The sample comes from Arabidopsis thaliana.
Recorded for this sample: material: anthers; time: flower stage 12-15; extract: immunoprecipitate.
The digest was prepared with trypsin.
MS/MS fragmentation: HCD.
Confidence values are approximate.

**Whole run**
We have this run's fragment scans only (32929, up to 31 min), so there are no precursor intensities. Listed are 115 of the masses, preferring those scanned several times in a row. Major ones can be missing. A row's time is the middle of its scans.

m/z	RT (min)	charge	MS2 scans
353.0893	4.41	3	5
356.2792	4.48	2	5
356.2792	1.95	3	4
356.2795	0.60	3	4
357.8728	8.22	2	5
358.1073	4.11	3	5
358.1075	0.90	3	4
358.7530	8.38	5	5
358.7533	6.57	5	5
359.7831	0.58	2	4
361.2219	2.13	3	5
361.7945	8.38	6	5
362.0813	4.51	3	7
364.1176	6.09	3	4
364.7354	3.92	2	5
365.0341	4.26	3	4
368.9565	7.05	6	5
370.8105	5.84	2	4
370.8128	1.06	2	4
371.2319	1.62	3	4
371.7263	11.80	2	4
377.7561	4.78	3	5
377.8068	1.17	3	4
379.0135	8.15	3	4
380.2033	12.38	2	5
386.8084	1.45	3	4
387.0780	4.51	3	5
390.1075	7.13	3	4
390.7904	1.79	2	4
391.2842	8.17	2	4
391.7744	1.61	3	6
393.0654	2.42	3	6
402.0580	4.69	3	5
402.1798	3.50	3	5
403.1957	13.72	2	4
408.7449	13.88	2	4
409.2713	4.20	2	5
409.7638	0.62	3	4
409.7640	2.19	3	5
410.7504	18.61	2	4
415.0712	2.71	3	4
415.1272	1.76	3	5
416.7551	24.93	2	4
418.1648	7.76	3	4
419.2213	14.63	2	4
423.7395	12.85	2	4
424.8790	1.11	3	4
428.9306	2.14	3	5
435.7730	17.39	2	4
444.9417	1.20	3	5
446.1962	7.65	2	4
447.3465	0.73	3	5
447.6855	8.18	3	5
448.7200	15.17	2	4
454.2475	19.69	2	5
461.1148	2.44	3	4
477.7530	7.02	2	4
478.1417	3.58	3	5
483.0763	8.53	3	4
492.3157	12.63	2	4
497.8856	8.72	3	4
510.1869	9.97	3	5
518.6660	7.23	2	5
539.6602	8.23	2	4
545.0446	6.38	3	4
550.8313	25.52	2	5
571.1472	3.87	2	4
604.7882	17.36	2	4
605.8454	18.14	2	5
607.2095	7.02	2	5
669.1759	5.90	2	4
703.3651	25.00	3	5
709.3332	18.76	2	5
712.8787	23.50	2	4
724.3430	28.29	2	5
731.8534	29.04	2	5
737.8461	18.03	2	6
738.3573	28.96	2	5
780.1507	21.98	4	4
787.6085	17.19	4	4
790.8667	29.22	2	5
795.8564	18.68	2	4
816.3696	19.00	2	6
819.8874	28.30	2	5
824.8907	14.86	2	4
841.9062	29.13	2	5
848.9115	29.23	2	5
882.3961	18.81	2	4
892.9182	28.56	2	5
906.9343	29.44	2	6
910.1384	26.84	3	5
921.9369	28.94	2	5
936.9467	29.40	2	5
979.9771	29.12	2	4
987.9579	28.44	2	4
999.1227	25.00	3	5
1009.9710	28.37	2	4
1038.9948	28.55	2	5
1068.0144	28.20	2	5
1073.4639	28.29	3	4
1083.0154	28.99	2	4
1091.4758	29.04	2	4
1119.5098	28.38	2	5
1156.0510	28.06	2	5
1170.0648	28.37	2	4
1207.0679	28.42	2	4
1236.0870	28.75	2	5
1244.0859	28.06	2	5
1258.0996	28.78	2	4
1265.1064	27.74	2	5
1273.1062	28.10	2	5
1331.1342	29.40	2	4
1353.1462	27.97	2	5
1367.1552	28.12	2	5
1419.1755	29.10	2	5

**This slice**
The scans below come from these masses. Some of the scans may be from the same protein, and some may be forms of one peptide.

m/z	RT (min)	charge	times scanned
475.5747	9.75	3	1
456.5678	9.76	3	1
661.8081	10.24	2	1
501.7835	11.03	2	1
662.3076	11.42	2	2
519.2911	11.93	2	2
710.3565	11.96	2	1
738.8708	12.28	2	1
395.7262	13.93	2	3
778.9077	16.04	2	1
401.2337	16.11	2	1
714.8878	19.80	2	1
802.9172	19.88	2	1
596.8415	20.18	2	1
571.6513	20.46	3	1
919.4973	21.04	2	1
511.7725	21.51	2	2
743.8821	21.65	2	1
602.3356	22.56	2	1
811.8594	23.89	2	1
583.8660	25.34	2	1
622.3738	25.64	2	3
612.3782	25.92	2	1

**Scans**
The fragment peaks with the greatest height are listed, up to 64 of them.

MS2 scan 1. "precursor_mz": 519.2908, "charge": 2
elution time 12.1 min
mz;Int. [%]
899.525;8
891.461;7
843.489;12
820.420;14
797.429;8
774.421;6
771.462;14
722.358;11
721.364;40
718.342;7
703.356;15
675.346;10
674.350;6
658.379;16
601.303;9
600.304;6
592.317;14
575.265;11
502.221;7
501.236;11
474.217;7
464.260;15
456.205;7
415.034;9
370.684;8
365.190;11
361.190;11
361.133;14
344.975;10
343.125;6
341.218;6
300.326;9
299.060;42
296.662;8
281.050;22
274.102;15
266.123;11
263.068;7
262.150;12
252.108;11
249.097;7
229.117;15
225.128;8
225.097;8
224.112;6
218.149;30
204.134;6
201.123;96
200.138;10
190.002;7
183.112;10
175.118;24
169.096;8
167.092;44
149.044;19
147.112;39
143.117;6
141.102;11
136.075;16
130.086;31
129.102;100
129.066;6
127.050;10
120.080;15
Explained peaks: y1 +K (147.112) | y2 +A (218.149) | y8 (843.489) | b2 +H[Carbamidomethyl]G (252.108) | b3 +L (365.190) | b4 +V (464.260) | b5 +Q (592.317) | b5++ (296.662) | b6 +E (721.364) | b7 +V (820.420) | b8 +A (891.461) | y1-H2O (129.102) | y1-NH3 (130.086) | y2-H2O (200.138) | y2-NH3 (201.123) | b6-H2O (703.356) | a1 (167.092) | a2 (224.112) | int. EV (229.117) | int. LVQ (341.218)
Sequences that fit:
1. H[Carbamidomethyl]GLVQEVAK, probability 0.65
2. [Carbamidomethyl]-HGLVQEVAK, probability 0.20
From: Delta-aminolevulinic acid dehydratase 1, chloroplastic (HEMB1, Q9SFH9)

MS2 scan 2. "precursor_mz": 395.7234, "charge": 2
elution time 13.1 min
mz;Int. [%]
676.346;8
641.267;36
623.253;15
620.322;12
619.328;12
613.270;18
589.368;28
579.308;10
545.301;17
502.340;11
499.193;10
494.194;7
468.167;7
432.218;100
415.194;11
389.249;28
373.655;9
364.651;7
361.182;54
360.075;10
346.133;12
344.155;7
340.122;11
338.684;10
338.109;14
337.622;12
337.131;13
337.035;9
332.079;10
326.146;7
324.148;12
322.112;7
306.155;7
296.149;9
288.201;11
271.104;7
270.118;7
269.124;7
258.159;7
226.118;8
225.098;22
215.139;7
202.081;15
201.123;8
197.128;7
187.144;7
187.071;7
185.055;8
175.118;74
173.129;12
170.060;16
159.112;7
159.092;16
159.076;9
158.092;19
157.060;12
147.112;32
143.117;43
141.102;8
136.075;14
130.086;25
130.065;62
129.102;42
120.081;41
Explained peaks: y1 +R (175.118) | y2 +I (288.201) | y3 +T (389.249) | y4 +L (502.340) | y5 +S (589.368) | b2 +SN (202.081) | y1-NH3 (158.092) | b2-NH3 (185.055) | b3-H2O (271.104)
Sequences that fit:
1. SNSLTIR, probability 0.50
2. SNSLTLR, probability 0.50
From: 3-hydroxyacyl-[acyl-carrier-protein] dehydratase (At2g22230, Q9SIE3)

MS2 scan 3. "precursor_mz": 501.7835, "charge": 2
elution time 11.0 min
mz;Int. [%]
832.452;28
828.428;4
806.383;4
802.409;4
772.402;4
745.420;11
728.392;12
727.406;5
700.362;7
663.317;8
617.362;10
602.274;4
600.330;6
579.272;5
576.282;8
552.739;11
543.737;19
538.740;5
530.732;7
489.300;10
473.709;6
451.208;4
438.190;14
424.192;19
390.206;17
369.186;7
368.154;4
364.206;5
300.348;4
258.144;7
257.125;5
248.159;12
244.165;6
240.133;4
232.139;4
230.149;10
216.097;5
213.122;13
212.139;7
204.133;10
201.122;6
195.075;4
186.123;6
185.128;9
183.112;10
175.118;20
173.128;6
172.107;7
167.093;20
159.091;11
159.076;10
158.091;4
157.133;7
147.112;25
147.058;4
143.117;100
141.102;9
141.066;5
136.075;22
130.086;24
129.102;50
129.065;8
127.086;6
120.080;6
Explained peaks: y1 +K (147.112) | y2 +T (248.159) | y5 +GAI (489.300) | y6 +Q (617.362) | y7 +Q (745.420) | y8 +S (832.452) | b2 +[Carbamidomethyl]-LS (258.144) | y1-H2O (129.102) | y1-NH3 (130.086) | y6-NH3 (600.330) | y7-H2O (727.406) | y7-NH3 (728.392) | y7-H2O++ (364.206) | b2-H2O (240.133) | a1 (143.117) | a2 (230.149) | int. QGA (257.125)
Sequences that fit:
1. [Carbamidomethyl]-LSQQGAITK, probability 0.85
2. none of these, probability 0.15
From: ATPase 1, plasma membrane-type (AHA1, P20649) (or a close relative)

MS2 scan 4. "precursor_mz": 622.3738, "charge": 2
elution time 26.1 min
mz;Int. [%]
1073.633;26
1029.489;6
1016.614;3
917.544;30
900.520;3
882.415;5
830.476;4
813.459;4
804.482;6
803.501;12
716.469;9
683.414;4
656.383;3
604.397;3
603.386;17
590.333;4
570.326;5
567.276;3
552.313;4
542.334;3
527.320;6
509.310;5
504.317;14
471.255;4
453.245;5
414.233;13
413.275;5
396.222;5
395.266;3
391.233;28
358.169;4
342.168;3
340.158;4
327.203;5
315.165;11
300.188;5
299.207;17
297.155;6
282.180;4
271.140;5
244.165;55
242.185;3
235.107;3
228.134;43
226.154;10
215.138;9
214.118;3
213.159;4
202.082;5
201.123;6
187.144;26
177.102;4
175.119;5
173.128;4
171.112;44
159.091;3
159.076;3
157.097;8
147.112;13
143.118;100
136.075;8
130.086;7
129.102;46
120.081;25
Explained peaks: y1 +K (147.112) | y2 +P (244.165) | y3 +F (391.233) | y4 +L (504.317) | y5 +V (603.386) | y6 +I (716.469) | y7 +S (803.501) | y8 +N (917.544) | y9 +V (1016.614) | y10 +G (1073.633) | b2 +AV (171.112) | b3 +G (228.134) | b4 +V (327.203) | y1-H2O (129.102) | y1-NH3 (130.086) | y2-H2O (226.154) | y8-NH3 (900.520) | a2 (143.118) | a4 (299.207) | int. VG (157.097) | int. SI-CO (173.128) | int. SI (201.123) | int. NS (202.082) | int. IV (213.159) | int. VN (214.118) | int. GVN (271.140) | int. SIV-H2O (282.180) | int. NSI-H2O (297.155) | int. SIV (300.188) | int. NSI (315.165) | int. GVNS (358.169) | int. SIVL (413.275) | int. VNSI (414.233) | F immonium (120.081)
Sequences that fit:
1. AVGVNSIVLFPK, probability 0.99
From: Delta-aminolevulinic acid dehydratase 1, chloroplastic (HEMB1, Q9SFH9)

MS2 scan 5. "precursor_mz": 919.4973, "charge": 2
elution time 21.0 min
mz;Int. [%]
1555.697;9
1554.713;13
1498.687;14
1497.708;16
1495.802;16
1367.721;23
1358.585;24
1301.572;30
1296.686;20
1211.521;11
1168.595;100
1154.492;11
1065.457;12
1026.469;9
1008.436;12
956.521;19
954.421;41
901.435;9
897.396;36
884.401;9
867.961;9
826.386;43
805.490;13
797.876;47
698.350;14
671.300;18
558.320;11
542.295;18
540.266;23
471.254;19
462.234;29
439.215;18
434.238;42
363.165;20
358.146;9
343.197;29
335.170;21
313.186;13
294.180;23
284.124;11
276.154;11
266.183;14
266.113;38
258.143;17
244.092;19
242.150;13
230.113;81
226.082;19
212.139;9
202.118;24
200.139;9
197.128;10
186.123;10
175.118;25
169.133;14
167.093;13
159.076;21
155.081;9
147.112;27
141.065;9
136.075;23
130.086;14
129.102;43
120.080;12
Explained peaks: y1 +R (175.118) | y8 (956.521) | y10 +PD (1168.595) | y11 +K (1296.686) | y12 +A (1367.721) | y13 +Q (1495.802) | b1 +[Carbamidomethyl]-T (159.076) | b2 +A (230.113) | b3 +I (343.197) | b4 +Q (471.254) | b5 +A (542.295) | a2 (202.118) | int. AIQ (313.186) | F immonium (120.080) | Y immonium (136.075)
Sequences that fit:
1. [Carbamidomethyl]-TAIQAKPDSVYFVVSR, probability 0.85
2. none of these, probability 0.15
From: Rubredoxin family protein (AN1_LOCUS22495, A0A5S9Y595)

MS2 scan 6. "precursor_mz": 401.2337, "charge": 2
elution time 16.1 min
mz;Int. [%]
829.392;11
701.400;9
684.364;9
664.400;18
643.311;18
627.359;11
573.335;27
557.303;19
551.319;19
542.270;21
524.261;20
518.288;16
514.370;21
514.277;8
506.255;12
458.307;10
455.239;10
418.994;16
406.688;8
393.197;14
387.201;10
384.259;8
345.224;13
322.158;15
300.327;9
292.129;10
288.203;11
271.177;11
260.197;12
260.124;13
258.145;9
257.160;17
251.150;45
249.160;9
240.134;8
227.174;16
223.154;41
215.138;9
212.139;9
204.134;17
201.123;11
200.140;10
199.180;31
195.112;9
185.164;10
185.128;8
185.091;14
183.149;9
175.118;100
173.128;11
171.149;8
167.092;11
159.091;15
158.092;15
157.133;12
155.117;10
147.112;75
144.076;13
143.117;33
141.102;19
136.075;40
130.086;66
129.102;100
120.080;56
Explained peaks: y1 +K (147.112) | y2 +I (260.197) | y5 +GFS (551.319) | y6 +L (664.400) | b2 +HL (251.150) | b4 +GF (455.239) | b5 +S (542.270) | y1-H2O (129.102) | y1-NH3 (130.086) | b5-H2O (524.261) | a2 (223.154) | a5 (514.277) | int. GFS (292.129) | F immonium (120.080)
Sequences that fit:
1. HLGFSIK, probability 0.99
From: Imidazole glycerol phosphate synthase hisHF, chloroplastic (HISN4, Q9SZ30)

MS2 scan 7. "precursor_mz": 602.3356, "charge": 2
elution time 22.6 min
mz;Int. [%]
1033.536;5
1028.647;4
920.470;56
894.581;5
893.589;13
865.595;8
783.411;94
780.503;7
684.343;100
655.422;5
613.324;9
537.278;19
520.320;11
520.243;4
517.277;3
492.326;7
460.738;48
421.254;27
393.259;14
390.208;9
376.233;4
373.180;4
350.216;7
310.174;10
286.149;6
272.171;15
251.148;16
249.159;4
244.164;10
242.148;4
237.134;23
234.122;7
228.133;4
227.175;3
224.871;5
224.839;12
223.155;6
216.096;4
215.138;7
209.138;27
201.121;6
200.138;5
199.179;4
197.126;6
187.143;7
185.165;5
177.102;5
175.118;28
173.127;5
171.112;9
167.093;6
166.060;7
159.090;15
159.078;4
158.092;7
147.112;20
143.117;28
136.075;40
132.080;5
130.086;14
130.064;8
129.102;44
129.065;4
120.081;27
Explained peaks: y1 +R (175.118) | y3 +SQ (390.208) | y4 +F (537.278) | y5 +F (684.343) | y6 +V (783.411) | y7 +H (920.470) | y7++ (460.738) | y8++ +I (517.277) | b2 +GL (171.112) | b4 +IH (421.254) | b5 +V (520.320) | y1-NH3 (158.092) | y2-NH3 (286.149) | y3-NH3 (373.180) | y4-NH3 (520.243) | a2 (143.117) | a4 (393.259) | a5 (492.326) | int. LI-CO (199.179) | int. HV-CO (209.138) | int. SQ (216.096) | int. IH-CO (223.155) | int. LI (227.175) | int. HV (237.134) | int. IH (251.148) | int. IHV (350.216) | F immonium (120.081)
Sequences that fit:
1. GLIHVFFSQR, probability 0.99
From: Peroxisomal fatty acid beta-oxidation multifunctional protein MFP2 (MFP2, Q9ZPI5)

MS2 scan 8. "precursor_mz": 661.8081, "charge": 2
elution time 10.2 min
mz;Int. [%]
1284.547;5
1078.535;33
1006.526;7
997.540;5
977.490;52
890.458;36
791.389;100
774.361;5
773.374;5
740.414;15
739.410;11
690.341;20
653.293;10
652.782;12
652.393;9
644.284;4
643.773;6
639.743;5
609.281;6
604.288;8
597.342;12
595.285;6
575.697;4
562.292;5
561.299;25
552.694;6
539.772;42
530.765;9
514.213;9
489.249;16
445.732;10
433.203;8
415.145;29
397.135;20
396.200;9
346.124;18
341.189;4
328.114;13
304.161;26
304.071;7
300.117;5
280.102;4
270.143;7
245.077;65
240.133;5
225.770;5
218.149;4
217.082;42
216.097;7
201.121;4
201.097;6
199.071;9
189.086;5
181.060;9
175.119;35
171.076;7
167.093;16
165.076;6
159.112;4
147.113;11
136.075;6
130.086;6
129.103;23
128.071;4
Explained peaks: y1 +R (175.119) | y2 +E (304.161) | y3 +E (433.203) | y4 +K (561.299) | y5 +E (690.341) | y6 +T (791.389) | y6++ (396.200) | y7 +V (890.458) | y7++ (445.732) | y8 +S (977.490) | y8++ (489.249) | y9 +T (1078.535) | y9++ (539.772) | y10++ +E (604.288) | b2 +DE (245.077) | b3 +T (346.124) | y6-H2O (773.374) | y6-NH3 (774.361) | y9-H2O++ (530.765) | y10-H2O++ (595.285) | b3-H2O (328.114) | b4-H2O (415.145) | b5-H2O (514.213) | a2 (217.082) | parent-NH3++ (653.293) | int. TS-H2O (171.076) | int. TS (189.086) | int. VT (201.121)
Sequences that fit:
1. DETSVTEKEER, probability 0.99
From: Mevalonate kinase (At5g27450, P46086)

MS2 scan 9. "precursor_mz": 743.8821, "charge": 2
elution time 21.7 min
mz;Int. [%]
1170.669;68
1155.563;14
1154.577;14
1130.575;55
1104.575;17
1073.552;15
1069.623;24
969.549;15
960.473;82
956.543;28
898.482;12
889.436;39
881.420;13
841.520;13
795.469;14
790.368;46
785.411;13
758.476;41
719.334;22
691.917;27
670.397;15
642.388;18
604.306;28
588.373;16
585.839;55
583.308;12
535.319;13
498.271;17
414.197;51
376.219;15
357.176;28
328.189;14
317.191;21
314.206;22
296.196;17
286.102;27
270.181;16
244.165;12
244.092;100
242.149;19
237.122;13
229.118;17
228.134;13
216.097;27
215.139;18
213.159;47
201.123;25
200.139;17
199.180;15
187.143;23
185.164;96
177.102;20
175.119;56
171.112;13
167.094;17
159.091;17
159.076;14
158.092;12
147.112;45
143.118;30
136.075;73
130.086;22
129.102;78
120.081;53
Explained peaks: y1 +R (175.119) | y3 +AA (317.191) | y6 +ATD (604.306) | y7 +D (719.334) | y8 +A (790.368) | y9 +V (889.436) | y10 +A (960.473) | y11 +I (1073.552) | y12 +G (1130.575) | b2 +[Carbamidomethyl]-AD (244.092) | b3 +I (357.176) | b4 +G (414.197) | y1-NH3 (158.092) | a2 (216.097) | int. GIA (242.149)
Sequences that fit:
1. [Carbamidomethyl]-ADIGIAVADATDAAR, probability 0.50
2. AD[Carbamidomethyl]IGIAVADATDAAR, probability 0.25
3. none of these, probability 0.25
From: ATPase 1, plasma membrane-type (AHA1, P20649) (or a close relative), if the peptide is right

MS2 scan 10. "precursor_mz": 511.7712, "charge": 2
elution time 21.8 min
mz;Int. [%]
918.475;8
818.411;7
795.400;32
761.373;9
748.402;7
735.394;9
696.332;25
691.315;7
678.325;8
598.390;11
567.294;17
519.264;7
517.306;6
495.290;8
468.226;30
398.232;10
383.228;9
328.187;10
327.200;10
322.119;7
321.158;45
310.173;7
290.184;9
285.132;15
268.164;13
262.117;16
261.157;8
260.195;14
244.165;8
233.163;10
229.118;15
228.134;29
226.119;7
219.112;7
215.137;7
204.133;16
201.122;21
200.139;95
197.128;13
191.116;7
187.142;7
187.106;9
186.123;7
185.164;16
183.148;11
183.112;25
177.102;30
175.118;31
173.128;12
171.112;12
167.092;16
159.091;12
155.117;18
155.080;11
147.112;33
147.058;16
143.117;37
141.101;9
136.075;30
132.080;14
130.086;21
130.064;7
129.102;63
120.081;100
Explained peaks: y1 +K (147.112) | y2 +C[Propionamide] (321.158) | y3 +F (468.226) | y4 +V (567.294) | y5 +E (696.332) | y6 +V (795.400) | b2 +NL (228.134) | b3 +V (327.200) | y1-H2O (129.102) | y1-NH3 (130.086) | y5-H2O (678.325) | b3-NH3 (310.173) | a2 (200.139) | int. VEV (328.187) | F immonium (120.081)
Sequences that fit:
1. NLVEVFC[Propionamide]K, probability 0.90
From: ATPase 1, plasma membrane-type (AHA1, P20649) (or a close relative)

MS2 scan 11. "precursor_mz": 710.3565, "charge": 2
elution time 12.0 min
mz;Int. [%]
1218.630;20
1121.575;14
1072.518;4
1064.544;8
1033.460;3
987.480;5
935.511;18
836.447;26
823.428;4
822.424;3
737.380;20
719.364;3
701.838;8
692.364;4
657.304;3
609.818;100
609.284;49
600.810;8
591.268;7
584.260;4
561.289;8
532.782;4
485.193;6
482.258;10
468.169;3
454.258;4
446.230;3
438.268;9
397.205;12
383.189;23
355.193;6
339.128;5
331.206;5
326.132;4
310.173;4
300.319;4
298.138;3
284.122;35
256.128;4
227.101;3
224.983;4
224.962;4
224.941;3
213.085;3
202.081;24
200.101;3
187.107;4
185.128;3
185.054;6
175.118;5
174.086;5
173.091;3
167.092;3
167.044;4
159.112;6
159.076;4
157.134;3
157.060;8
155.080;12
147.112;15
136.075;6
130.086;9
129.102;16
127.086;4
Explained peaks: y1 +K (147.112) | y2 +Y (310.173) | y3 +S (397.205) | y5 +PD (609.284) | y6 +K (737.380) | y7 +V (836.447) | y8 +V (935.511) | y9 +E (1064.544) | y9++ (532.782) | y10 +G (1121.575) | y10++ (561.289) | y11 +P (1218.630) | y11++ (609.818) | b2 +SN (202.081) | b5 +PGE (485.193) | b6 +V (584.260) | y1-H2O (129.102) | y1-NH3 (130.086) | y5-H2O (591.268) | y6-H2O (719.364) | y11-H2O++ (600.810) | b2-NH3 (185.054) | b4-NH3 (339.128) | b5-NH3 (468.169) | b9-NH3++ (446.230) | a2 (174.086) | parent-NH3++ (701.838) | int. PG-CO (127.086) | int. PG (155.080) | int. PD (213.085) | int. PGE (284.122) | int. PGEV (383.189) | int. PGEVV (482.258) | Y immonium (136.075)
Sequences that fit:
1. SNPGEVVKPDSYK, probability 0.99
From: Chaperone protein dnaJ 3 (ATJ3, Q94AW8)

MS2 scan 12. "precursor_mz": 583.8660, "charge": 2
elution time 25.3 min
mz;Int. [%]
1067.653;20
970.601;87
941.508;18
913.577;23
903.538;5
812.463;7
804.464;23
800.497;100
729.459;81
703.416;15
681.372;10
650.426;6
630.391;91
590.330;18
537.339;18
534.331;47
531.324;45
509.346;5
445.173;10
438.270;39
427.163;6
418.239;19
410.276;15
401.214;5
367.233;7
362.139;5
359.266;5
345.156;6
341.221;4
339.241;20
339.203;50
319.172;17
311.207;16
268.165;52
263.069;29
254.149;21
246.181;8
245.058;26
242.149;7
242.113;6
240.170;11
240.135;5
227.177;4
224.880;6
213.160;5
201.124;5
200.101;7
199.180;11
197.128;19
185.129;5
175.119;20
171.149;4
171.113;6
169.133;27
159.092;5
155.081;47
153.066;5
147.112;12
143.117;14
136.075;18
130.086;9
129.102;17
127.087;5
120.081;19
Explained peaks: y1 +R (175.119) | y3 +GS (319.172) | y4 +V (418.239) | y5 +I (531.324) | y6 +V (630.391) | y7 +V (729.459) | y8 +A (800.497) | y9 +L (913.577) | y10 +G (970.601) | y11 +P (1067.653) | y11++ (534.331) | b2 +VP (197.128) | b3 +G (254.149) | b4 +L (367.233) | b5 +A (438.270) | b6 +V (537.339) | y4-NH3 (401.214) | a2 (169.133) | a4 (339.241) | a5 (410.276) | a6 (509.346) | int. PG-CO (127.087) | int. GL-CO (143.117) | int. PG (155.081) | int. GL (171.113) | int. LA (185.129) | int. VI (213.160) | int. GLA (242.149) | int. PGL (268.165) | int. PGLA (339.203)
Sequences that fit:
1. VPGLAVVIVGSR, probability 0.99
From: Bifunctional protein FolD 2 (FOLD2, Q9LHH7)

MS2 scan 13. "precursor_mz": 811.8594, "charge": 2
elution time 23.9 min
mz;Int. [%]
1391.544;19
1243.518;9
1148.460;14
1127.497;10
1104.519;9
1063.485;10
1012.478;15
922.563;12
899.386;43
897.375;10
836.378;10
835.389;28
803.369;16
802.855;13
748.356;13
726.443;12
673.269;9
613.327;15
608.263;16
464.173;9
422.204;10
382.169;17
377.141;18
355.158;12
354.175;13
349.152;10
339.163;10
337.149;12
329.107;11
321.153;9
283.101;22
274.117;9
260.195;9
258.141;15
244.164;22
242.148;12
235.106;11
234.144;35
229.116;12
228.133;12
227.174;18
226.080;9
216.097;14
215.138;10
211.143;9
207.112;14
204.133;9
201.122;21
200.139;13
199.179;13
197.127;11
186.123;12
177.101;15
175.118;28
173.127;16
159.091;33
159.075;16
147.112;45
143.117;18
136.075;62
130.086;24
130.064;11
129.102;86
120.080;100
Explained peaks: y1 +K (147.112) | y3 +M[Oxidation]Q (422.204) | y5 +GE (608.263) | y8 +SGF (899.386) | y9 +I (1012.478) | y10 +D (1127.497) | b2 +FS (235.106) | b4 +GG (349.152) | y1-H2O (129.102) | y1-NH3 (130.086) | y2-NH3 (258.141) | y7-CH4SO (748.356) | y8-CH4SO (835.389) | b3-H2O (274.117) | a2 (207.112) | a4 (321.153) | parent-H2O++ (802.855) | int. GGFD (377.141) | F immonium (120.080)
Sequences that fit:
1. FSGGFDISGFGEM[Oxidation]QK, probability 0.99
From: Peroxisomal fatty acid beta-oxidation multifunctional protein MFP2 (MFP2, Q9ZPI5)

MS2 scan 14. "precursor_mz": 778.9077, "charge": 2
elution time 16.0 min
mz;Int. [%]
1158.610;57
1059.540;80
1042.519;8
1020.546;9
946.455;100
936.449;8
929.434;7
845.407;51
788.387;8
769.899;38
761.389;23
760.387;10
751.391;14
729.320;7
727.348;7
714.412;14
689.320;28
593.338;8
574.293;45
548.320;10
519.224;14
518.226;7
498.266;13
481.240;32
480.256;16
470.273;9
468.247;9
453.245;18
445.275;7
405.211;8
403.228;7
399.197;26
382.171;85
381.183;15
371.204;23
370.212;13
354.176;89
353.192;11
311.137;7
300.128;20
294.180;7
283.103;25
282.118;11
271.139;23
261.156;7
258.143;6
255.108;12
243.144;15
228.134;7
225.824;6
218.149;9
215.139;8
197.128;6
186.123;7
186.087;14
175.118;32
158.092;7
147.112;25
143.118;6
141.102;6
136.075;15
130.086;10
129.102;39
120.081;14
Explained peaks: y1 +K (147.112) | y2 +A (218.149) | y4 +NA (403.228) | y7 +GGG (574.293) | y8 +D (689.320) | y9 +V (788.387) | y10 +G (845.407) | y11 +T (946.455) | y12 +I (1059.540) | y13 +V (1158.610) | b2 +QG (186.087) | b4 +GG (300.128) | b5 +V (399.197) | b6 +V (498.266) | y1-H2O (129.102) | y1-NH3 (130.086) | y11-NH3 (929.434) | y12-NH3 (1042.519) | b4-H2O (282.118) | b4-NH3 (283.103) | b5-H2O (381.183) | b5-NH3 (382.171) | b6-H2O (480.256) | b6-NH3 (481.240) | b7-H2O (593.338) | a2 (158.092) | a5 (371.204) | a6 (470.273) | parent-H2O++ (769.899) | int. IT-H2O (197.128) | int. IT (215.139) | int. TGV (258.143) | int. GGGV (271.139)
Sequences that fit:
1. QGGGVVITGVDGGGNAAK, probability 0.99
From: Rubredoxin family protein (AN1_LOCUS22495, A0A5S9Y595)

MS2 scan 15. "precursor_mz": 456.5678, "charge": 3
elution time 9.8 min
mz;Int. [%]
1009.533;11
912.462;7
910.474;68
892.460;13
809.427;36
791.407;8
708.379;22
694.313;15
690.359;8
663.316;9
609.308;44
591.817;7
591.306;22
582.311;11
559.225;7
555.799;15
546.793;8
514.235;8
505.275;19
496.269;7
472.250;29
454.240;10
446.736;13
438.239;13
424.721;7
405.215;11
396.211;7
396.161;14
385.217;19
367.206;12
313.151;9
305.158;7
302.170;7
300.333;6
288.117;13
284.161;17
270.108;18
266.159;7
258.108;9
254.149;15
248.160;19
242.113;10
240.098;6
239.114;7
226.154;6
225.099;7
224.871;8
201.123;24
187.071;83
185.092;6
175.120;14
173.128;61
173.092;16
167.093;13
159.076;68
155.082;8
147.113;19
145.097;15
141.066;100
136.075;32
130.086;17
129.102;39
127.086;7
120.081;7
Explained peaks: y1 +K (147.113) | y2 +T (248.160) | y3 +H (385.217) | y4 +S (472.250) | y5 +H (609.308) | y5++ (305.158) | y6 +V (708.379) | y7 +T (809.427) | y7++ (405.215) | y8 +T (910.474) | y9 +V (1009.533) | y9++ (505.275) | y10++ +T (555.799) | b2 +AD (187.071) | b3 +A (258.108) | y1-H2O (129.102) | y1-NH3 (130.086) | y3-H2O (367.206) | y4-H2O (454.240) | y6-H2O (690.359) | y7-H2O (791.407) | y7-H2O++ (396.211) | y8-H2O (892.460) | y8-H2O++ (446.736) | y9-H2O++ (496.269) | y10-H2O++ (546.793) | y11-H2O++ (582.311) | b3-H2O (240.098) | a2 (159.076) | int. AT-CO (145.097) | int. AT-H2O (155.082) | int. AT (173.092) | int. TV-CO (173.128) | int. TV (201.123) | int. HS (225.099) | int. HT (239.114) | int. DAT-H2O (270.108) | int. TVT-H2O (284.161) | int. DAT (288.117) | int. TVT (302.170)
Sequences that fit:
1. ADATVTTVHSHTK, probability 0.99
From: Bifunctional protein FolD 2 (FOLD2, Q9LHH7)

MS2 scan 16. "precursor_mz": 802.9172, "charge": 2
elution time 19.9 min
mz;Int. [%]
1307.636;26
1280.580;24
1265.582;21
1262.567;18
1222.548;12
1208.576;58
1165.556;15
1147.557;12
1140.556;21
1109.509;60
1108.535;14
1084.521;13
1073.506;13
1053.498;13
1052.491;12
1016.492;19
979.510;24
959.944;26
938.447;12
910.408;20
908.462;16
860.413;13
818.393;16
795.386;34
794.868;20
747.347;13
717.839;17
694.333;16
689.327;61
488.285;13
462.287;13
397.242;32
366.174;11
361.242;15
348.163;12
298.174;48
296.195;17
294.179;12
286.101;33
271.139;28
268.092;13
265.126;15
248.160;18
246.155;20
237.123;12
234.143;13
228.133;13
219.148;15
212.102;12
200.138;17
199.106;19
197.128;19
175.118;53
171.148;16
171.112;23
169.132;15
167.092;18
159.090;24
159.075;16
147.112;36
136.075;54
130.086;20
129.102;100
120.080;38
Explained peaks: y1 +R (175.118) | y8 (938.447) | y9 +N (1052.491) | y10 +G (1109.509) | y11 +V (1208.576) | y12 +V (1307.636) | b2 +TP (199.106) | b3 +V (298.174) | b4 +V (397.242) | a2 (171.112) | int. VGN (271.139) | int. PVV (296.195) | F immonium (120.080) | y9 M+1 (1053.498)
Sequences that fit:
1. TPVVVGNC[Propionamide]TGFAVNR, probability 0.65
2. none of these, probability 0.35
From: Peroxisomal fatty acid beta-oxidation multifunctional protein MFP2 (MFP2, Q9ZPI5), if the peptide is right

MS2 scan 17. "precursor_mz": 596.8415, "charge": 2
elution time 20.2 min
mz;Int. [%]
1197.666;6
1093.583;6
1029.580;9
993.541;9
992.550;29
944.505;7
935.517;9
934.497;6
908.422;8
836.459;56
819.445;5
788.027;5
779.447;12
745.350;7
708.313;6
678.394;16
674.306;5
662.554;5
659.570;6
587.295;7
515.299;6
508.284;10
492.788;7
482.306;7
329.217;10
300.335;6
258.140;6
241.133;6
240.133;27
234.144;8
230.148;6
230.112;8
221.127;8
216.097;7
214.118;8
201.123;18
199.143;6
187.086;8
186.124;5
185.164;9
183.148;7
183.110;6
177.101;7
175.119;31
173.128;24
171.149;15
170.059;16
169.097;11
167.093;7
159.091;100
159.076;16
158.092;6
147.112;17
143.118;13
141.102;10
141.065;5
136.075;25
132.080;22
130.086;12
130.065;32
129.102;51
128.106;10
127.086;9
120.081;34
Explained peaks: y1 +R (175.119) | y4 +YLG (508.284) | y6 +GI (678.394) | y7 +T (779.447) | y8 +G (836.459) | y9 +V (935.517) | y10 +G (992.550) | y11 +T (1093.583) | b2 +VT (201.123) | y1-NH3 (158.092) | y8-NH3 (819.445) | b2-H2O (183.110) | b3-H2O (240.133) | a2 (173.128) | a3 (230.148) | int. GVG (214.118) | int. GTG (216.097) | Y immonium (136.075)
Sequences that fit:
1. VTGVGTGIYLGR, probability 0.90
From: Probable pectinesterase 49 (PME49, Q9LY18)

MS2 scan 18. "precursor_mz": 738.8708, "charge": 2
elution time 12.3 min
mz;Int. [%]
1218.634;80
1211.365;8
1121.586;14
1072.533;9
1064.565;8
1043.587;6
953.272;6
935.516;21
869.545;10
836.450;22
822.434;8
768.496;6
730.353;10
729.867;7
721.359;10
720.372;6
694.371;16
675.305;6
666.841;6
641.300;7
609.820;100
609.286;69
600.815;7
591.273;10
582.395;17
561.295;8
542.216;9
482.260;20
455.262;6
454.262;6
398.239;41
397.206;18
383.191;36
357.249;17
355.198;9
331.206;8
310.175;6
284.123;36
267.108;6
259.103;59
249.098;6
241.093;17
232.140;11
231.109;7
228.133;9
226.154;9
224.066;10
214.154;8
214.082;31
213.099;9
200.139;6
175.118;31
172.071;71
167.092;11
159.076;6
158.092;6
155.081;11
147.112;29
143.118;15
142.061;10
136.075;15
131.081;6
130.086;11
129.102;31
Against scan 11, the neutral mass is about 57.03 Da heavier. Shared peaks include scan 11's y5, y7, y8, y9, y10, y10++, y11 and y11++. Moved by the same mass: scan 11's b2 to 259.103, b5 to 542.216.
Explained peaks: y1 +K (147.112) | y2 +Y (310.175) | y3 +S (397.206) | y5 +PD (609.286) | y7 +VK (836.450) | y8 +V (935.516) | y9 +E (1064.565) | y10 +G (1121.586) | y10++ (561.295) | y11 +P (1218.634) | y11++ (609.820) | y12++ +N (666.841) | b2 +[Carbamidomethyl]-SN (259.103) | b5 +PGE (542.216) | y1-H2O (129.102) | y1-NH3 (130.086) | y5-H2O (591.273) | y11-H2O++ (600.815) | b2-H2O (241.093) | a2 (231.109) | parent-H2O++ (729.867) | parent-NH3++ (730.353) | int. PG (155.081) | int. KP (226.154) | int. PGE (284.123) | int. PGEV (383.191) | int. PGEVV (482.260) | Y immonium (136.075)
Sequences that fit:
1. [Carbamidomethyl]-SNPGEVVKPDSYK, probability 0.85
2. none of these, probability 0.15
From: Chaperone protein dnaJ 3 (ATJ3, Q94AW8)

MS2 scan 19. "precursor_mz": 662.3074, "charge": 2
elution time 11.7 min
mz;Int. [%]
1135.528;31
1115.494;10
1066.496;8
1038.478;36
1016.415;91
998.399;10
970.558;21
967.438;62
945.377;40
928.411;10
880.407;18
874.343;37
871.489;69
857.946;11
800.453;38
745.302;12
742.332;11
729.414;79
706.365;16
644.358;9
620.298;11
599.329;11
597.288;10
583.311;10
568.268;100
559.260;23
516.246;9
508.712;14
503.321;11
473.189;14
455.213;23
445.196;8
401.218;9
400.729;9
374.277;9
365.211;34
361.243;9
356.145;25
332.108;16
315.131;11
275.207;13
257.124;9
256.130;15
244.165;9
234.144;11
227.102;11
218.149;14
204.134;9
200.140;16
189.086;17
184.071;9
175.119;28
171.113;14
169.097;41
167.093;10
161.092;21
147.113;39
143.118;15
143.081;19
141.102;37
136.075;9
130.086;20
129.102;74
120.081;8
Explained peaks: y1 +K (147.113) | y3 +TL (361.243) | y6 +SEE (706.365) | y7 +C[Propionamide] (880.407) | y8 +S (967.438) | y9 +A (1038.478) | y10 +P (1135.528) | y10++ (568.268) | b2 +ST (189.086) | y1-H2O (129.102) | y1-NH3 (130.086) | y10-H2O++ (559.260) | a2 (161.092) | int. PAS (256.130)
Sequences that fit:
1. STPASC[Propionamide]SEETLK, probability 0.90
From: Mevalonate kinase (At5g27450, P46086)

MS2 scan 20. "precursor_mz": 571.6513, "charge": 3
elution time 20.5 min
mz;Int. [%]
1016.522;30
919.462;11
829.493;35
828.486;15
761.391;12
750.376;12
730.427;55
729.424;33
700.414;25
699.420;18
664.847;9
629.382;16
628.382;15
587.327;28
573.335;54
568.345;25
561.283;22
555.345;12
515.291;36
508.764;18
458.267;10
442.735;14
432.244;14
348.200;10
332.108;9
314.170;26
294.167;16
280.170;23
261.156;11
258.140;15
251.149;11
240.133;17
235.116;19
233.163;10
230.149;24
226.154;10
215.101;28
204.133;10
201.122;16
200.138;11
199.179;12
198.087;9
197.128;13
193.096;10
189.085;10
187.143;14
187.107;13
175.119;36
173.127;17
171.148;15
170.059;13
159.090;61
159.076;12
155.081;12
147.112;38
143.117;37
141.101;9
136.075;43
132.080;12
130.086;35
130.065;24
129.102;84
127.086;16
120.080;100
Explained peaks: nothing assigned
Sequences that fit: unknown

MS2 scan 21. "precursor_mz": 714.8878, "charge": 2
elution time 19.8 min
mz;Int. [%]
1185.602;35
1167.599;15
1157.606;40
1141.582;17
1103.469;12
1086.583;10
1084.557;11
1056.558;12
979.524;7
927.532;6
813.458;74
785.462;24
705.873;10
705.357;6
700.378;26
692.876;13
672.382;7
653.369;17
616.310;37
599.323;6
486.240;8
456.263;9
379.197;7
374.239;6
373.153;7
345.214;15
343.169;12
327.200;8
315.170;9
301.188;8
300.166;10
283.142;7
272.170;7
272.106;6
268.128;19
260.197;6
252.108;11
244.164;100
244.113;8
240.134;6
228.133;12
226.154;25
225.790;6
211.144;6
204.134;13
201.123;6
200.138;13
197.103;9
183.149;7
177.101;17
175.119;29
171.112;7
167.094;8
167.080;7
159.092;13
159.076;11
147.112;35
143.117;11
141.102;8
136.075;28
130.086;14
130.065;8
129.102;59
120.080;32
Explained peaks: y1 +K (147.112) | y2 +P (244.164) | y3 +T (345.214) | y5 +PC[Propionamide] (616.310) | b3 +GRE (343.169) | b6 +PLF (700.378) | b7 +L (813.458) | b9 +PC[Propionamide] (1084.557) | b10 +T (1185.602) | y1-H2O (129.102) | y1-NH3 (130.086) | y2-H2O (226.154) | y3-H2O (327.200) | y10-H2O++ (599.323) | b2-NH3 (197.103) | b10-H2O (1167.599) | a6 (672.382) | a7 (785.462) | a9 (1056.558) | a10 (1157.606) | parent-H2O++ (705.873) | int. PL-CO (183.149) | int. PL (211.144) | int. PC[Propionamide] (272.106) | int. PC[Propionamide]T (373.153) | int. LFL (374.239) | F immonium (120.080)
Sequences that fit:
1. GREPLFLPC[Propionamide]TPK, probability 0.75
2. none of these, probability 0.25
From: Bifunctional protein FolD 2 (FOLD2, Q9LHH7), if the peptide is right

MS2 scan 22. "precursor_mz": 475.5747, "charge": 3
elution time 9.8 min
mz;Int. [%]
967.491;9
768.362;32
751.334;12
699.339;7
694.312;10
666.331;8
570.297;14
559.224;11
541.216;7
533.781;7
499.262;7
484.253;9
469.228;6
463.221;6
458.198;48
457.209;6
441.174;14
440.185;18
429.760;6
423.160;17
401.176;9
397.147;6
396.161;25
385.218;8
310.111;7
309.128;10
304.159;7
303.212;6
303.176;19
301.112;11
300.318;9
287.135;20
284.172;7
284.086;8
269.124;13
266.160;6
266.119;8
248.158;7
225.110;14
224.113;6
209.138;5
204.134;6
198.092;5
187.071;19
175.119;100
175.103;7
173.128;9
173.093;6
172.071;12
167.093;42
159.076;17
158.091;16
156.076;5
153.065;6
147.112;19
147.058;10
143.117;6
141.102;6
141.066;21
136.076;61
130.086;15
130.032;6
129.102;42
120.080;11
Explained peaks: y1 +K (147.112) | y2 +T (248.158) | y3 +H (385.218) | y5 +H[Carbamidomethyl]S (666.331) | y8 +TTV (967.491) | y8++ (484.253) | y9++ +V (533.781) | b2 +AD (187.071) | y1-H2O (129.102) | y1-NH3 (130.086) | a2 (159.076)
Sequences that fit:
1. ADATVTTVH[Carbamidomethyl]SHTK, probability 0.35
2. none of these, probability 0.65
From: Bifunctional protein FolD 2 (FOLD2, Q9LHH7), if the peptide is right

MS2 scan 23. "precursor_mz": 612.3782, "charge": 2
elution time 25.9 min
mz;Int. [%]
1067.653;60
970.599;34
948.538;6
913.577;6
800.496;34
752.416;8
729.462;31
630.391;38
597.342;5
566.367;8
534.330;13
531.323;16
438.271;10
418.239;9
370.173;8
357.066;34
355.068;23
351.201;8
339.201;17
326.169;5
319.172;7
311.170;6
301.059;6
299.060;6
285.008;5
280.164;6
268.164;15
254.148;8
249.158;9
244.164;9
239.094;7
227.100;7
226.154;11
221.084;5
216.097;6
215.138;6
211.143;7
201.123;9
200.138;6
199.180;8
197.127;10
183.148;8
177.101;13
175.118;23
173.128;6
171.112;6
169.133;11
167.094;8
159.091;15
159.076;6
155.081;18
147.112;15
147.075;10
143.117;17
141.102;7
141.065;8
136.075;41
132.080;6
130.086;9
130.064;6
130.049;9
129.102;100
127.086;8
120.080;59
Relative to scan 12, the neutral mass is about 57.02 Da heavier. Shared peaks include that scan's y5, y6, y7, y8, y9, y10, y11 and y11++. Moved by the same mass: scan 12's b2 to 254.148, b3 to 311.170.
Explained peaks: y1 +R (175.118) | y3 +GS (319.172) | y4 +V (418.239) | y5 +I (531.323) | y6 +V (630.391) | y7 +V (729.462) | y8 +A (800.496) | y9 +L (913.577) | y10 +G (970.599) | y11 +P (1067.653) | y11++ (534.330) | b2 +[Carbamidomethyl]-VP (254.148) | b3 +G (311.170) | a1 (129.102) | a2 (226.154) | int. PG-CO (127.086) | int. GL-CO (143.117) | int. PG (155.081) | int. GL (171.112) | int. PGL (268.164) | int. PGLA (339.201) | int. PGLAV (438.271)
Sequences that fit:
1. [Carbamidomethyl]-VPGLAVVIVGSR, probability 0.85
2. none of these, probability 0.15
From: Bifunctional protein FolD 2 (FOLD2, Q9LHH7)

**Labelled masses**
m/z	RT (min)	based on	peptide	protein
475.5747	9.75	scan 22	ADATVTTVH[Carbamidomethyl]SHTK (only a guess)	FOLD2, if the peptide is right
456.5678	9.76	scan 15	ADATVTTVHSHTK	FOLD2
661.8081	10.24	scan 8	DETSVTEKEER	At5g27450
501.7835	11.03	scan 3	[Carbamidomethyl]-LSQQGAITK	AHA1 (or a close relative)
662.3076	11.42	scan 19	STPASC[Propionamide]SEETLK	At5g27450
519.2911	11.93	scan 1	H[Carbamidomethyl]GLVQEVAK (site uncertain)	HEMB1
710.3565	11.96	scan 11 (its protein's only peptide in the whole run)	SNPGEVVKPDSYK	ATJ3 (rests on one peptide)
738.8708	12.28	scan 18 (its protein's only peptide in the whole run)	[Carbamidomethyl]-SNPGEVVKPDSYK	ATJ3 (rests on one peptide)
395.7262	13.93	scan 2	SNSLTIR (I or L uncertain)	3-hydroxyacyl-[acyl-carrier-protein] dehydratase (Q9SIE3)
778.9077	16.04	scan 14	QGGGVVITGVDGGGNAAK	Rubredoxin family protein (A0A5S9Y595)
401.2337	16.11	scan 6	HLGFSIK	HISN4
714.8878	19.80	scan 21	GREPLFLPC[Propionamide]TPK (uncertain)	FOLD2, if the peptide is right
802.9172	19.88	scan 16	TPVVVGNC[Propionamide]TGFAVNR (uncertain)	MFP2, if the peptide is right
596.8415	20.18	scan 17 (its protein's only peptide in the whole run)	VTGVGTGIYLGR	PME49 (rests on one peptide)
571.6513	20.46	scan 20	unknown	-
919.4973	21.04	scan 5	[Carbamidomethyl]-TAIQAKPDSVYFVVSR	Rubredoxin family protein (A0A5S9Y595)
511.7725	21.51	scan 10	NLVEVFC[Propionamide]K	AHA1 (or a close relative)
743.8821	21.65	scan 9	[Carbamidomethyl]-ADIGIAVADATDAAR (only a guess)	AHA1 (or a close relative), if the peptide is right
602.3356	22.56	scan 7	GLIHVFFSQR	MFP2
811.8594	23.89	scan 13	FSGGFDISGFGEM[Oxidation]QK	MFP2
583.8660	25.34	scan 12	VPGLAVVIVGSR	FOLD2
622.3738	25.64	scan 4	AVGVNSIVLFPK	HEMB1
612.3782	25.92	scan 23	[Carbamidomethyl]-VPGLAVVIVGSR	FOLD2

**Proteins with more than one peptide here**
- Scans 1 and 4: 2 peptides of Delta-aminolevulinic acid dehydratase 1, chloroplastic (HEMB1, Q9SFH9). These scans cover residues 159-167 and 170-181 of its 430 residues.
- Scans 3 and 10: 2 peptides of ATPase 1, plasma membrane-type (AHA1, P20649). These scans cover residues 304-312 and 344-351 of its 949 residues. Each could also come from a close relative. Scan 9 may belong here too.
- Scans 5 and 14: 2 peptides of Rubredoxin family protein (AN1_LOCUS22495, A0A5S9Y595). These scans cover residues 102-119 and 150-165 of its 271 residues.
- Scans 7 and 13: 2 peptides of Peroxisomal fatty acid beta-oxidation multifunctional protein MFP2 (MFP2, Q9ZPI5). These scans cover residues 64-78 and 285-294 of its 725 residues. Scan 16 may belong here too.
- Scans 8 and 19: 2 peptides of Mevalonate kinase (At5g27450, P46086). These scans cover residues 83-94 and 283-293 of its 378 residues.
- Scans 12, 15 and 23: 2 peptides of Bifunctional protein FolD 2 (FOLD2, Q9LHH7). These scans cover residues 39-50 and 190-202 of its 299 residues. Scans 21 and 22 may belong here too.